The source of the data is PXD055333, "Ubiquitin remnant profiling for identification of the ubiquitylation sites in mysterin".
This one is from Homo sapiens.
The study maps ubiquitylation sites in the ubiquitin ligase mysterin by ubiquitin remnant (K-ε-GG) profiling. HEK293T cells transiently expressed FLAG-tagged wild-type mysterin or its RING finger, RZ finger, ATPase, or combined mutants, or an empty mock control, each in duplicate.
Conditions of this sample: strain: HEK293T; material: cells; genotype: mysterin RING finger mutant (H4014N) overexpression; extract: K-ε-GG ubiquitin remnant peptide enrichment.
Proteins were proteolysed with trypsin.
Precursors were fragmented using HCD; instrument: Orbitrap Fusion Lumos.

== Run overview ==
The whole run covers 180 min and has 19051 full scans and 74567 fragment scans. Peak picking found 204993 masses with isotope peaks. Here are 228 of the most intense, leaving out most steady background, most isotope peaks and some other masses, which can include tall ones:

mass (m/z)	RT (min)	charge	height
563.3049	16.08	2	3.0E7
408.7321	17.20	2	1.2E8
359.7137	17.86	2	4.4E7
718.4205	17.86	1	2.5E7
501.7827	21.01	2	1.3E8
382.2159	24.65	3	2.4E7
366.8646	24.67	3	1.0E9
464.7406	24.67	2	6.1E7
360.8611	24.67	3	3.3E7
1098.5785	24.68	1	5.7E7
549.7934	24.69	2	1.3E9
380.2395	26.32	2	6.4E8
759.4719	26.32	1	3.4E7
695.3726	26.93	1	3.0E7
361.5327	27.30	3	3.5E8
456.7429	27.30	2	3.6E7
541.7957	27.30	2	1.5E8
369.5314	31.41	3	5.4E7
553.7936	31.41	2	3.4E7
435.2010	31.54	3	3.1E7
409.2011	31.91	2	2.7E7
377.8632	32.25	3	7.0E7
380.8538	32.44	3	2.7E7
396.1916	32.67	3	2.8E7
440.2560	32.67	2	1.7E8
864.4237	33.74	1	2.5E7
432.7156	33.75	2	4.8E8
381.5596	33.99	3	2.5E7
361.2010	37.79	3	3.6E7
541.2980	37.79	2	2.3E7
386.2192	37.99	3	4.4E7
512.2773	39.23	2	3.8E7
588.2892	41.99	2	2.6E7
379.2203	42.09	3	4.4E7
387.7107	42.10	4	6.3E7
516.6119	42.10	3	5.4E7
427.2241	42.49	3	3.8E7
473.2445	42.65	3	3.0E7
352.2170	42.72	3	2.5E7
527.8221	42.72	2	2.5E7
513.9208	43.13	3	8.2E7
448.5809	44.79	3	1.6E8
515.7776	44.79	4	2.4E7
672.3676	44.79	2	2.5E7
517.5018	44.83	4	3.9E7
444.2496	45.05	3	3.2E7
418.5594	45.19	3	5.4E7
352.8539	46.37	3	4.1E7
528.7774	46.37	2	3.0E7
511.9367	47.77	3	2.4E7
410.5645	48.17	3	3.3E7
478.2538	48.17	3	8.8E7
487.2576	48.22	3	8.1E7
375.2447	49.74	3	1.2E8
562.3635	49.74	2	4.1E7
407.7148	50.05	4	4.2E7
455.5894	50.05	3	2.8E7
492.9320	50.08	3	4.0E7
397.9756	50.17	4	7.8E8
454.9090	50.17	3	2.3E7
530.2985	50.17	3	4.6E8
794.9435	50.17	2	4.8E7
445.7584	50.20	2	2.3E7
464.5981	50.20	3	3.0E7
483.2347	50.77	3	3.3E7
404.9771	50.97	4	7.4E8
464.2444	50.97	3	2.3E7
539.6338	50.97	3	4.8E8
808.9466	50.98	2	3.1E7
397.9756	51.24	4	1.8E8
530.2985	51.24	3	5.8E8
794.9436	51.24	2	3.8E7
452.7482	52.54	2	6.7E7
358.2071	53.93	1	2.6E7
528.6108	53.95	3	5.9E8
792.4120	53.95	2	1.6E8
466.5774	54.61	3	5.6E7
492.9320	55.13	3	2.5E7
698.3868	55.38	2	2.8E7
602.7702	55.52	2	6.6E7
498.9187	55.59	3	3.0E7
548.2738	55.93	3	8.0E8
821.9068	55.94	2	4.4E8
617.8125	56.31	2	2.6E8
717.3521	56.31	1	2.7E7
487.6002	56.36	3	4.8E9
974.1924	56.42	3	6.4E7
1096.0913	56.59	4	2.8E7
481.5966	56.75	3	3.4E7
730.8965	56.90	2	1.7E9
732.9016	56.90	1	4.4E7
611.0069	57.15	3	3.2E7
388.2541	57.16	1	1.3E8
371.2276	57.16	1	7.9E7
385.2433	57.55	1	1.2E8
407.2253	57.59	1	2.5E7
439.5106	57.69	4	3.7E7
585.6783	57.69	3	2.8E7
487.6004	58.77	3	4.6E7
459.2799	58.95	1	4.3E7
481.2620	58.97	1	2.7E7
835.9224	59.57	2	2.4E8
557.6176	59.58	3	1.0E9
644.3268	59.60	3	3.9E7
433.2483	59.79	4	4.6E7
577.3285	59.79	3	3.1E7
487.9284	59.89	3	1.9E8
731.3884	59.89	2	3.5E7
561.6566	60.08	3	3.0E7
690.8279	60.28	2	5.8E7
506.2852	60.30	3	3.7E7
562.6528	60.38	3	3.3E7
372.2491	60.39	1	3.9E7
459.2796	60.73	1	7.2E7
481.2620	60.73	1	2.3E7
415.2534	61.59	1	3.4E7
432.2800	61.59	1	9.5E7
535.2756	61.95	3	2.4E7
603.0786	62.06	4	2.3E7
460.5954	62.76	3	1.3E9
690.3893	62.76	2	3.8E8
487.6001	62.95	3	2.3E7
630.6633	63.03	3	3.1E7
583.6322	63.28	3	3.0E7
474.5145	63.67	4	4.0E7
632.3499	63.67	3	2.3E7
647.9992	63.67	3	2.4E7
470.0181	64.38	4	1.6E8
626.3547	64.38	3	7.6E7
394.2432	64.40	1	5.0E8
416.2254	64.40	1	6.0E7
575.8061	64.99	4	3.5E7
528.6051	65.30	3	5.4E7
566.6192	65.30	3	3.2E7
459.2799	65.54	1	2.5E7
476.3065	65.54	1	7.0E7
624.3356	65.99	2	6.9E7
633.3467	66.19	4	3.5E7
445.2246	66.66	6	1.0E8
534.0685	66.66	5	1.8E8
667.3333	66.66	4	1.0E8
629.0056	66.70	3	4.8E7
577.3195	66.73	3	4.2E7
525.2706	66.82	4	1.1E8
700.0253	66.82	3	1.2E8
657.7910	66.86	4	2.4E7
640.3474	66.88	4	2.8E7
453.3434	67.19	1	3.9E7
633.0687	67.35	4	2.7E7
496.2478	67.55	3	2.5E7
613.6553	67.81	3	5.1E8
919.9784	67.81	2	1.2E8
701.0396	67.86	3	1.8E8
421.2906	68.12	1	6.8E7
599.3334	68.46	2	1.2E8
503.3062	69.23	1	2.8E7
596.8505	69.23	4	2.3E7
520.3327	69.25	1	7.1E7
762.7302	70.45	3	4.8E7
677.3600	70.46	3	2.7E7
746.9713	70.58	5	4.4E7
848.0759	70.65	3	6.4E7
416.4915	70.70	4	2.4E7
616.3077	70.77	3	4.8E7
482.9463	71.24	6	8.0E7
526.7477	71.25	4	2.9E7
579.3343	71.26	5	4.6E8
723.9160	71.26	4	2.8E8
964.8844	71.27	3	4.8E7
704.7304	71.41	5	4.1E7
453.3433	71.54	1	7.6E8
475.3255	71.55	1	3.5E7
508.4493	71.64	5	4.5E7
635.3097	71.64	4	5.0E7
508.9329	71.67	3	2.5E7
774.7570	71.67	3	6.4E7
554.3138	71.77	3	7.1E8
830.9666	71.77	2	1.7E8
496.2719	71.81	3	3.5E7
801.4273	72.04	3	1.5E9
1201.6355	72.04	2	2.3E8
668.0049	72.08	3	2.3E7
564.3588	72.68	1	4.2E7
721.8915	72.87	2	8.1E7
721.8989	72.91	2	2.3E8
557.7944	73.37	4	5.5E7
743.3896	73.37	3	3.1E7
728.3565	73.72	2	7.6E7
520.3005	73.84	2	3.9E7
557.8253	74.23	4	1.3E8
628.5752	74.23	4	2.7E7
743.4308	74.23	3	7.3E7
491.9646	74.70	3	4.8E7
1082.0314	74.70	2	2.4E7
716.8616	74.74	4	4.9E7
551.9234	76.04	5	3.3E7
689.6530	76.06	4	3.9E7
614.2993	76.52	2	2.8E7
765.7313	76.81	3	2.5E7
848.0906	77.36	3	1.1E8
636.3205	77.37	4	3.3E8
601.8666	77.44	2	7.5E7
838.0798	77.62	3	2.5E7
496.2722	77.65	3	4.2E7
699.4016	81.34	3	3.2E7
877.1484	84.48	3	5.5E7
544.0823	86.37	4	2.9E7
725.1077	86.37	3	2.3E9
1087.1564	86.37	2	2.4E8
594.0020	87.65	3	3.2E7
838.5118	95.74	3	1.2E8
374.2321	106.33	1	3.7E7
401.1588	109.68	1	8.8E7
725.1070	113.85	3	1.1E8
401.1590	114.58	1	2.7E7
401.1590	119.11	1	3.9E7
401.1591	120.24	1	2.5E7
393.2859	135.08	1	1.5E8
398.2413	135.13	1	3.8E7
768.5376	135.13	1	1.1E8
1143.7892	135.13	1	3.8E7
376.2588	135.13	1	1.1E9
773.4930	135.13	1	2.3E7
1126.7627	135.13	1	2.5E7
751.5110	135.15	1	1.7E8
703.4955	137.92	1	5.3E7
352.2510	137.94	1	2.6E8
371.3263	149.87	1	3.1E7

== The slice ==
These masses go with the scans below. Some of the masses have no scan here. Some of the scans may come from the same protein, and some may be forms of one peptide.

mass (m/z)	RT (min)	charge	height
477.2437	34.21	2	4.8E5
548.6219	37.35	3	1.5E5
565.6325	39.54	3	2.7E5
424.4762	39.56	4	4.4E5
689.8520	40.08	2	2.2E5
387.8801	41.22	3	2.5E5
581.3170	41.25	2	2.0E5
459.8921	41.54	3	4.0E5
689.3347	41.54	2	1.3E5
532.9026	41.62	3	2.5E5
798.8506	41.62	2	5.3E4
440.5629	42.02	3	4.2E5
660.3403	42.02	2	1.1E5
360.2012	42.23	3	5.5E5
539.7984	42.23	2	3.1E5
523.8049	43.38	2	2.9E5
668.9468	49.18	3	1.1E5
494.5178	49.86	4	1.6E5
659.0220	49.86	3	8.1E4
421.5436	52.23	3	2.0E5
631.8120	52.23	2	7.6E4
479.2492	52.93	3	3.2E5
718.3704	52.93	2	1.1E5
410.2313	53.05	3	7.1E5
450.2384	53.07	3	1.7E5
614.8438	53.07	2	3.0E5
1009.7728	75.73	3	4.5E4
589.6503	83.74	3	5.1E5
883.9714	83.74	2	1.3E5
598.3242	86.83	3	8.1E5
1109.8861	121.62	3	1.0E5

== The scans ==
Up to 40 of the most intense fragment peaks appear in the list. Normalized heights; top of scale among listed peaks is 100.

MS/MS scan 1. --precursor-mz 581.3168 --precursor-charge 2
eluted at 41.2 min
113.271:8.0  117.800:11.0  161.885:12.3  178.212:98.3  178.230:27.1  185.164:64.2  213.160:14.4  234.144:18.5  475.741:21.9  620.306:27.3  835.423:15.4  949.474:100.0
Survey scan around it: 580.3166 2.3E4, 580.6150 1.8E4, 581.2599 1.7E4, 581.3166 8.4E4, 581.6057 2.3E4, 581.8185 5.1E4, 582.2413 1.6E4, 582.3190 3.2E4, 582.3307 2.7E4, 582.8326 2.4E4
Fragment ions: 234.144 y2, 620.306 y5, 949.474 y7, 213.160 b2, 185.164 a2
Candidates, best first: {"LVSK[+114.0429]EAWSK": 0.90}

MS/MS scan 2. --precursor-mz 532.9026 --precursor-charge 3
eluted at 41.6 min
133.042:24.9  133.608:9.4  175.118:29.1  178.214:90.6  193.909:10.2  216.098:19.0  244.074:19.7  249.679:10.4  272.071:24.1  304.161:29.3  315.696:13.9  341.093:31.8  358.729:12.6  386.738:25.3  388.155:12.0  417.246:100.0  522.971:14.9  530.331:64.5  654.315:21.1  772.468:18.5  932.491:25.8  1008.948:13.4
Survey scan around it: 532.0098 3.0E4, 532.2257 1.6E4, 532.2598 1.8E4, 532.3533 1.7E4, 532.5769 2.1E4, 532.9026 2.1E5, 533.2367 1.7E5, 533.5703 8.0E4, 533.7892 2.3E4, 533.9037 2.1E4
Fragment ions: 175.118 y1, 304.161 y2, 417.246 y3, 530.331 y4, 772.468 y5, 386.738 y5^2, 932.491 y6, 654.315 y9^2, 272.071 b2-18, 216.098 int SQ, 133.042 immonium C(cam)
Candidates, best first: {"EC[+57.0215]C[+57.0215]SQC[+57.0215]K[+114.0429]ILER": 0.99}

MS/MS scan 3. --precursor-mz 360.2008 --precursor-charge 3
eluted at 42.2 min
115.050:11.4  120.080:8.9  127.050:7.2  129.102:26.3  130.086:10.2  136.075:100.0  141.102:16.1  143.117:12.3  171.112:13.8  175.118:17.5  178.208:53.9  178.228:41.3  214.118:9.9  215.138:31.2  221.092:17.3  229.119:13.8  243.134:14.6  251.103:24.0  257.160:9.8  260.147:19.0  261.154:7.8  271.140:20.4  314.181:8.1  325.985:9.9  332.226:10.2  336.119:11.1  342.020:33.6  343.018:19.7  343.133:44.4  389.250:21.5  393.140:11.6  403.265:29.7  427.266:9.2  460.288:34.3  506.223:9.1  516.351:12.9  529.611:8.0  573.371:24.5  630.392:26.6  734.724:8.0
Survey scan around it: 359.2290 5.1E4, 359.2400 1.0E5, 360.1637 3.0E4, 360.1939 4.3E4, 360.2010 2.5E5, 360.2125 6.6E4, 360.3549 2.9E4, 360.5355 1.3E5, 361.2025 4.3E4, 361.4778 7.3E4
Fragment ions: 389.250 y2, 460.288 y3, 573.371 y4, 630.392 y5, 171.112 b2, 506.223 b5, 129.102 y1-18, 130.086 y1-17, 143.117 a2, 336.119 int GDY, 393.140 int GDYG, 427.266 int LAK[+114.0429], 136.075 immonium Y
Candidates, best first: {"LGDYGLAK[+114.0429]K": 0.98}

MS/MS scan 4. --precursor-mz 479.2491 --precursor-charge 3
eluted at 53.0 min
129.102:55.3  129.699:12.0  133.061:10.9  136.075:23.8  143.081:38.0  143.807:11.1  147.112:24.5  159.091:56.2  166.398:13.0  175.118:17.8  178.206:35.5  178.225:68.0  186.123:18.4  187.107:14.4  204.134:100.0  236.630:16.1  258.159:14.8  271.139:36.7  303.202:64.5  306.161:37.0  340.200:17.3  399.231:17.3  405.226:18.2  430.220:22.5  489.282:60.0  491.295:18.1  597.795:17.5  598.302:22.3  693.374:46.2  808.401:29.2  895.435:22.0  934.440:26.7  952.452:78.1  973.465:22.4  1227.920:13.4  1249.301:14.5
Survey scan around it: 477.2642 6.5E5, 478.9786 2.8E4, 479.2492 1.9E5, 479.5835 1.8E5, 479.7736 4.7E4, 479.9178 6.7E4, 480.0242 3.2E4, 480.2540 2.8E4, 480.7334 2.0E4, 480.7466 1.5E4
Fragment ions: 147.112 y1, 204.134 y2, 303.202 y3, 489.282 y4, 693.374 y6, 808.401 y7, 895.435 y8, 952.452 y9, 597.795 y10^2, 143.081 b2, 129.102 y1-18, 186.123 y2-18, 187.107 y2-17, 236.630 y4-17^2, 934.440 y9-18, 306.161 b6-17^2, 399.231 int VK[+114.0429]G, 159.091 immonium W, 598.302 y10^2 13C
Candidates, best first: {"AAVK[+114.0429]GSDGFWVGK": 0.99}

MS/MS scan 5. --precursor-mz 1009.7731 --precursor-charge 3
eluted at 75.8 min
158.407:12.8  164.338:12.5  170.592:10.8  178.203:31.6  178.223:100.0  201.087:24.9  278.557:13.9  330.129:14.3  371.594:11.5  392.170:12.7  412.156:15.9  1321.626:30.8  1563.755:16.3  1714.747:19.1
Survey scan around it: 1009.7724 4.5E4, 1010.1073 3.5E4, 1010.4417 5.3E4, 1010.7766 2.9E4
Fragment ions: 1321.626 y11, 1563.755 y13, 201.087 b2, 330.129 b3
Candidates, best first: {"AEEFSEAQDMYYLETSAK[+114.0429]ESDNVEK": 0.55, "none of these": 0.45}

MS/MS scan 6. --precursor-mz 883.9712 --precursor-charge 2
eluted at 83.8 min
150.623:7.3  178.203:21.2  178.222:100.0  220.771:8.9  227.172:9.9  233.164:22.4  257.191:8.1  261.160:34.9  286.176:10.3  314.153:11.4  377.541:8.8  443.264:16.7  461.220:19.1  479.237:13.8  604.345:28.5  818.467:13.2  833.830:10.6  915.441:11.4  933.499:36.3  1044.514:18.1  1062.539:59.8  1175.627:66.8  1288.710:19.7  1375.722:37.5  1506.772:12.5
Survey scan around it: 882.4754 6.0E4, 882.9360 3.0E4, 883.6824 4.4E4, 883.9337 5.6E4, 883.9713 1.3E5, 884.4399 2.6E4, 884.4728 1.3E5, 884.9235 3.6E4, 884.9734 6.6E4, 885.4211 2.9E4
Fragment ions: 604.345 y4, 818.467 y6, 933.499 y7, 1062.539 y8, 1175.627 y9, 1288.710 y10, 1375.722 y11, 1506.772 y12, 261.160 b2, 479.237 b4, 1044.514 y8-18, 461.220 b4-18, 233.164 a2, 443.264 int LSK[+114.0429]
Candidates, best first: {"LFMSLLEDTLSK[+114.0429]QK": 0.99}

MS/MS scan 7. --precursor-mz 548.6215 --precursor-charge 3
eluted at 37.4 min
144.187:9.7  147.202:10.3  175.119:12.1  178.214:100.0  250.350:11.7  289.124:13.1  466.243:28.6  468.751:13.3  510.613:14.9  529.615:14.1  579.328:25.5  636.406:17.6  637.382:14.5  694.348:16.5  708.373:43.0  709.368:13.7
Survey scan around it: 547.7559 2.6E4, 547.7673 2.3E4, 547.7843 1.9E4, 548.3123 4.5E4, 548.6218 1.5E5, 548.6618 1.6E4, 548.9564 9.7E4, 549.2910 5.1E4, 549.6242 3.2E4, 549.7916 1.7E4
Fragment ions: 175.119 y1, 579.328 y4, 708.373 y5, 466.243 b4, 468.751 b7^2
Candidates, best first: {"AKHEEVK[+114.0429]ELYQR": 0.80, "AK[+114.0429]HEEVKELYQR": 0.05}

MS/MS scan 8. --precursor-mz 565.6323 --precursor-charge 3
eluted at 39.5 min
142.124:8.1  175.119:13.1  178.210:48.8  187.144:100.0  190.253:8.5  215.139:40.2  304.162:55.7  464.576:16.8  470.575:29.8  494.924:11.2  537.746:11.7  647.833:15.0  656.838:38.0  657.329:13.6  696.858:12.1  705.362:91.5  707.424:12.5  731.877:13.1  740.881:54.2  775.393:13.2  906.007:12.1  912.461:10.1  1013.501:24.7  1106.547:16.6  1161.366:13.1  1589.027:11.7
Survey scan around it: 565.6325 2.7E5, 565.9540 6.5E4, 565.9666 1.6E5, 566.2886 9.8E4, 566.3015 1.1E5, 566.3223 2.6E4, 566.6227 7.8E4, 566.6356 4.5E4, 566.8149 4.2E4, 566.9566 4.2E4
Fragment ions: 175.119 y1, 304.162 y2, 775.393 y7, 912.461 y8, 1013.501 y9, 656.838 y11^2, 705.362 y12^2, 470.575 y12^3, 740.881 y13^2, 215.139 b2, 657.329 y6-17, 647.833 y11-18^2, 731.877 y13-18^2, 187.144 a2
Candidates, best first: {"TIAPGK[+114.0429]THTAAIDER": 0.99}

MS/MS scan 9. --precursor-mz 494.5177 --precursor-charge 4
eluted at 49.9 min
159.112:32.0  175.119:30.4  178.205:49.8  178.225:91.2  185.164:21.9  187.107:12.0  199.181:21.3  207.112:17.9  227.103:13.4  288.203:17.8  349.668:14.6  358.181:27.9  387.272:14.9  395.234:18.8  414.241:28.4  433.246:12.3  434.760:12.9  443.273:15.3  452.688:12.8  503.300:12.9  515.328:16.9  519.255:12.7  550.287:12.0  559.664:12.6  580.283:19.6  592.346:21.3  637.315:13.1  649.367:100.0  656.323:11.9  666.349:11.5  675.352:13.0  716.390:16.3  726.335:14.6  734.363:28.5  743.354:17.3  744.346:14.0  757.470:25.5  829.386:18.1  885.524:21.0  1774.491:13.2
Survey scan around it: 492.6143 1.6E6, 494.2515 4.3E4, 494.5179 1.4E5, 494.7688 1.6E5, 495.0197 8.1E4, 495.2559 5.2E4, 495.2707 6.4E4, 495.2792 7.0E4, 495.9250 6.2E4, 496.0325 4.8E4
Fragment ions: 175.119 y1, 288.203 y2, 387.272 y3, 515.328 y4, 757.470 y5, 885.524 y6, 443.273 y6^2, 580.283 b5, 743.354 b6, 434.760 y6-17^2, 519.255 int QNYI
Candidates, best first: {"ISHQNYIAYQK[+114.0429]QVIR": 0.99}

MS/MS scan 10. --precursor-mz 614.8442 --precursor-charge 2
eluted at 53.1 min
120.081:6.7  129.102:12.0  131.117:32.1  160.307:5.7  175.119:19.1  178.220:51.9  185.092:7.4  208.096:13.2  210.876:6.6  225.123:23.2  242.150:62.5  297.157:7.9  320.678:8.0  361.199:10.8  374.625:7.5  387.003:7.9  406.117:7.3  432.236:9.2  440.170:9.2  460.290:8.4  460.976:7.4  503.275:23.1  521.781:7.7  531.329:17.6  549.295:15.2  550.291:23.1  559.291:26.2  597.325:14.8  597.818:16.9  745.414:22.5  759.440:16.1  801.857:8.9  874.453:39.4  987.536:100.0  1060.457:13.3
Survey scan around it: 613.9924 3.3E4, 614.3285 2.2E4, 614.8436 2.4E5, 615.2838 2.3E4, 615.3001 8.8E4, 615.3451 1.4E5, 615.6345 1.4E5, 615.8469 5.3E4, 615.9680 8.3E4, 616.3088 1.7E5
Fragment ions: 175.119 y1, 361.199 y2, 432.236 y3, 503.275 y4, 745.414 y5, 874.453 y6, 987.536 y7, 242.150 b2, 549.295 y8-18^2, 225.123 b2-17
Candidates, best first: {"LQLEK[+114.0429]AAWR": 0.99}

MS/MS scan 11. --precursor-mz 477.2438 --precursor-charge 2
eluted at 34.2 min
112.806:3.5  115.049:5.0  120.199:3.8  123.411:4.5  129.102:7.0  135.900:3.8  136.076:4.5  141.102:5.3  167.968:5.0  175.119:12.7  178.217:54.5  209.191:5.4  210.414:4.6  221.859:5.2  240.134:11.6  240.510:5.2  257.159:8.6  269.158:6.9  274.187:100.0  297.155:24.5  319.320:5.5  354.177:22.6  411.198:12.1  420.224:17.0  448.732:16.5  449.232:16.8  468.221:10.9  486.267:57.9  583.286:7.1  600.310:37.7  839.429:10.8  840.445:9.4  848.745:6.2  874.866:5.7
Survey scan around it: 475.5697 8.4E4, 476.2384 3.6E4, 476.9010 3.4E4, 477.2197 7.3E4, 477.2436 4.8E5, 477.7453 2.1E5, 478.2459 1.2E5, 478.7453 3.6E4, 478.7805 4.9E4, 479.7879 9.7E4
Fragment ions: 175.119 y1, 274.187 y2, 486.267 y4, 600.310 y5, 354.177 b2, 468.221 b3, 257.159 y2-17, 583.286 y5-17
Candidates, best first: {"[-17.0265]-QK[+114.0429]NPDVR": 0.99}

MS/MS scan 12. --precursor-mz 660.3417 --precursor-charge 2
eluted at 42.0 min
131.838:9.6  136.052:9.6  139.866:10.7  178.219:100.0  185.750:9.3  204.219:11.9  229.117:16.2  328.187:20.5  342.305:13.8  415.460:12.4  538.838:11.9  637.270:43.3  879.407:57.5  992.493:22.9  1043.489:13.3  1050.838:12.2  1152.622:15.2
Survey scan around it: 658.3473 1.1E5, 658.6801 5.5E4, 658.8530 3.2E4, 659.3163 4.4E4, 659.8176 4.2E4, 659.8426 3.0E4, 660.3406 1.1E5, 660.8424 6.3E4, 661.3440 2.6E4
Fragment ions: 637.270 y6, 879.407 y7, 992.493 y8, 229.117 b2, 328.187 b3
Candidates, best first: {"LDVIK[+114.0429]SGC[+57.0215]SAR": 0.90}

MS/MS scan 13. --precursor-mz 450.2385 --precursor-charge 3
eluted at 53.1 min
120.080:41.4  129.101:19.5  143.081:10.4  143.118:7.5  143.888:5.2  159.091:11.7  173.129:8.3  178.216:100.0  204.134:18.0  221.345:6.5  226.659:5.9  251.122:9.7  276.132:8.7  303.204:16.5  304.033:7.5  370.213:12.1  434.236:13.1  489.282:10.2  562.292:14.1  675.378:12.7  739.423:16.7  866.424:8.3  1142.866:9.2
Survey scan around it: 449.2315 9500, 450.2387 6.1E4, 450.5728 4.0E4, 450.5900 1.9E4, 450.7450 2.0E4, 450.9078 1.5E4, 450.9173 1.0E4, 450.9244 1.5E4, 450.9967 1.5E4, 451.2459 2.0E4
Fragment ions: 204.134 y2, 303.204 y3, 489.282 y4, 143.081 b2, 129.101 y1-18, 120.080 immonium F, 159.091 immonium W
Candidates, best first: {"AAVK[+114.0429]GDGFWVGK": 0.90}

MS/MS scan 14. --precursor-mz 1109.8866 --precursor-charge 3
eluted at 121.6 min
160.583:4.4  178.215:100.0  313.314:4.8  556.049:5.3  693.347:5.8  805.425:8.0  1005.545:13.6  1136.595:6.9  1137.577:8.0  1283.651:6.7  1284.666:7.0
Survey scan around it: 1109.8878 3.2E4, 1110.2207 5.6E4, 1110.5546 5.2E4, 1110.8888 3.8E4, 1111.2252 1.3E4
Fragment ions: 805.425 y7, 1005.545 y9, 1136.595 y10, 1283.651 y11
Candidates, best first: {"ALGLDTGQQQDAQEFSK[+114.0429]LFMSLLEDTLSK": 0.60, "none of these": 0.40}

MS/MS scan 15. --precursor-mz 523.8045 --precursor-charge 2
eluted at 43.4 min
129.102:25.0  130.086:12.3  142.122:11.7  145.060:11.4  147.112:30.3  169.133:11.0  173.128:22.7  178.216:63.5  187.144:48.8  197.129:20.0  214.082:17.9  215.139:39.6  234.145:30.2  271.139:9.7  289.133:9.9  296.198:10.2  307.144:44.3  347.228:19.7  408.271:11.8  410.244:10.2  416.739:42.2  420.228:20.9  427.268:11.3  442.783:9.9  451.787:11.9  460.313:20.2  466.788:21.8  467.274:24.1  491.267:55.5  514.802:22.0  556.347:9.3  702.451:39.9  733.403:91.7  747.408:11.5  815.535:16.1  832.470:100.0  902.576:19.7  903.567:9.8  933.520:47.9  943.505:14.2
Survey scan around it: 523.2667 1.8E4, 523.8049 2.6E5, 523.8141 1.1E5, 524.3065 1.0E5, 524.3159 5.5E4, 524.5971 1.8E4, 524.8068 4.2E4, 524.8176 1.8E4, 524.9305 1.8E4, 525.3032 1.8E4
Fragment ions: 147.112 y1, 307.144 y2, 420.228 y3, 491.267 y4, 733.403 y5, 832.470 y6, 416.739 y6^2, 933.520 y7, 215.139 b2, 556.347 b4, 129.102 y1-18, 130.086 y1-17, 289.133 y2-18, 197.129 b2-18, 296.198 b3-18, 187.144 a2, 514.802 parent-18^2, 427.268 int K[+114.0429]AL
Candidates, best first: {"LTVK[+114.0429]ALC[+57.0215]K": 0.99}

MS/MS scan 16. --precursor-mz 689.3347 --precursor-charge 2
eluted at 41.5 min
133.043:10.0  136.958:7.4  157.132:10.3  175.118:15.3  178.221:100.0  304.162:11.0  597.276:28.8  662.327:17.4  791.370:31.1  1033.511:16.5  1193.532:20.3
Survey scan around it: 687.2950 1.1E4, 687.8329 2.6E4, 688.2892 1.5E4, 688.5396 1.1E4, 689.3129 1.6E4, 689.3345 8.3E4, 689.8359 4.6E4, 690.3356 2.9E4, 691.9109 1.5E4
Fragment ions: 175.118 y1, 304.162 y2, 662.327 y5, 791.370 y6, 1033.511 y7, 1193.532 y8, 597.276 y8^2, 157.132 a2, 133.043 immonium C(cam)
Candidates, best first: {"ALC[+57.0215]K[+114.0429]EC[+57.0215]VVER": 0.99}

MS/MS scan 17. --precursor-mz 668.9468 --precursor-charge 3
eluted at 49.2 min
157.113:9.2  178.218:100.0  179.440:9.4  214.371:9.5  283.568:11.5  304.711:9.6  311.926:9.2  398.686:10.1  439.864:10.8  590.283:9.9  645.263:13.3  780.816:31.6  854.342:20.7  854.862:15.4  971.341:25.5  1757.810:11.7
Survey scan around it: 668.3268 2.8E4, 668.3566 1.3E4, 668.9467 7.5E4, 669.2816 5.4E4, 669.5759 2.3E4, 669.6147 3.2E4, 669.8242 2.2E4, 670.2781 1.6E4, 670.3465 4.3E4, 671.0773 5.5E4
Fragment ions: 971.341 y7, 780.816 y11^2, 854.342 y12^2, 645.263 y14^3
Candidates, best first: {"APEFPSYK[+114.0429]EC[+57.0215]C[+57.0215]SQC[+57.0215]K": 0.60, "none of these": 0.40}

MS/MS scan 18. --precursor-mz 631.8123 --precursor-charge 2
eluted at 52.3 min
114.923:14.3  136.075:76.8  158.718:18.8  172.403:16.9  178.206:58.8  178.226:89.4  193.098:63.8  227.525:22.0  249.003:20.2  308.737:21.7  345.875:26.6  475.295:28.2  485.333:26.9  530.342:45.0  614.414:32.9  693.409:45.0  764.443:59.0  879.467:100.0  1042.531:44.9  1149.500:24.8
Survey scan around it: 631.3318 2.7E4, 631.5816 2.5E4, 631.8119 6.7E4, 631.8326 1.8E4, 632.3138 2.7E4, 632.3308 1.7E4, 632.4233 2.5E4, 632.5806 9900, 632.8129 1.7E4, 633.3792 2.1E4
Fragment ions: 530.342 y3, 693.409 y4, 764.443 y5, 879.467 y6, 1042.531 y7, 193.098 a2, 136.075 immonium Y
Candidates, best first: {"GYYDAYLK[+114.0429]R": 0.99}

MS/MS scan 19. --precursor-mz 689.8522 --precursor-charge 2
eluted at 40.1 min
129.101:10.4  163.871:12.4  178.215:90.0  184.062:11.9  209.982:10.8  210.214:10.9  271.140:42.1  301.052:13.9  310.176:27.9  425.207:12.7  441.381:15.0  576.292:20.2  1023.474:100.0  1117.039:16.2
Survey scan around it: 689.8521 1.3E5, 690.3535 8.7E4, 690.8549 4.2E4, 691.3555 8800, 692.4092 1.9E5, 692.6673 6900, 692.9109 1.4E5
Fragment ions: 310.176 y2, 425.207 y3, 1023.474 y8, 129.101 y1-18
Candidates, best first: {"LK[+114.0429]NQLNEDYK": 0.90}

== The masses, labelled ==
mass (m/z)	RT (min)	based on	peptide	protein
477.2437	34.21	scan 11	[-17.0265]-QK[+114.0429]NPDVR	USP48
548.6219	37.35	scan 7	AKHEEVK[+114.0429]ELYQR (site uncertain)	USP48
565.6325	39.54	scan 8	TIAPGK[+114.0429]THTAAIDER	NEK9
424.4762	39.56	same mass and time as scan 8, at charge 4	TIAPGK[+114.0429]THTAAIDER	NEK9
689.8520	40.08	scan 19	LK[+114.0429]NQLNEDYK	USP48
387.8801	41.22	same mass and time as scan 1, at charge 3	LVSK[+114.0429]EAWSK	USP48
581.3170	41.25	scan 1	LVSK[+114.0429]EAWSK	USP48
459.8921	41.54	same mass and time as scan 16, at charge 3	ALC[+57.0215]K[+114.0429]EC[+57.0215]VVER	USP48
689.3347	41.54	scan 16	ALC[+57.0215]K[+114.0429]EC[+57.0215]VVER	USP48
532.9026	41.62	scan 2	EC[+57.0215]C[+57.0215]SQC[+57.0215]K[+114.0429]ILER	USP48
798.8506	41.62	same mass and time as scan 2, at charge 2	EC[+57.0215]C[+57.0215]SQC[+57.0215]K[+114.0429]ILER	USP48
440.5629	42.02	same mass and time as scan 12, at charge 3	LDVIK[+114.0429]SGC[+57.0215]SAR	NEK9
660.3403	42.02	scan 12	LDVIK[+114.0429]SGC[+57.0215]SAR	NEK9
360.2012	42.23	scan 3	LGDYGLAK[+114.0429]K	NEK9
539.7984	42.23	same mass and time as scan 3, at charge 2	LGDYGLAK[+114.0429]K	NEK9
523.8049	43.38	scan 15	LTVK[+114.0429]ALC[+57.0215]K	USP48
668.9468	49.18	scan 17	APEFPSYK[+114.0429]EC[+57.0215]C[+57.0215]SQC[+57.0215]K (uncertain)	USP48, if the peptide is right
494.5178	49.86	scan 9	ISHQNYIAYQK[+114.0429]QVIR	USP48
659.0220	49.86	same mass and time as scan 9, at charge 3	ISHQNYIAYQK[+114.0429]QVIR	USP48
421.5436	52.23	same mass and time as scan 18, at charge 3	GYYDAYLK[+114.0429]R	MTHFS
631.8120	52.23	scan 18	GYYDAYLK[+114.0429]R	MTHFS
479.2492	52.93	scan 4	AAVK[+114.0429]GSDGFWVGK	USP48
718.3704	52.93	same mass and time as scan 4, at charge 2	AAVK[+114.0429]GSDGFWVGK	USP48
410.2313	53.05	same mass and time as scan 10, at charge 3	LQLEK[+114.0429]AAWR	USP48
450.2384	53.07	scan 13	AAVK[+114.0429]GDGFWVGK	a variant or close relative of USP48
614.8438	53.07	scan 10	LQLEK[+114.0429]AAWR	USP48
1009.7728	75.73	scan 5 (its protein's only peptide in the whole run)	AEEFSEAQDMYYLETSAK[+114.0429]ESDNVEK (uncertain)	RAB30, if the peptide is right (rests on one peptide)
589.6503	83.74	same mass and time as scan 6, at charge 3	LFMSLLEDTLSK[+114.0429]QK	USP48
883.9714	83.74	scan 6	LFMSLLEDTLSK[+114.0429]QK	USP48
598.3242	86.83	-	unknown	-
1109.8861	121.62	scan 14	ALGLDTGQQQDAQEFSK[+114.0429]LFMSLLEDTLSK (uncertain)	USP48, if the peptide is right

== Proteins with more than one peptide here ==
- Scans 1, 2, 4, 6, 7, 9, 10, 11, 13, 15, 16 and 19: 12 peptides of Ubiquitin carboxyl-terminal hydrolase 48 (USP48, Q86UV5) or of its close relatives. Scans 14 and 17 may belong here too.
- Scans 3, 8 and 12: 3 peptides of Serine/threonine-protein kinase Nek9 (NEK9, Q8TD19). These scans cover residues 192-200, 362-372 and 601-615 of its 979 residues.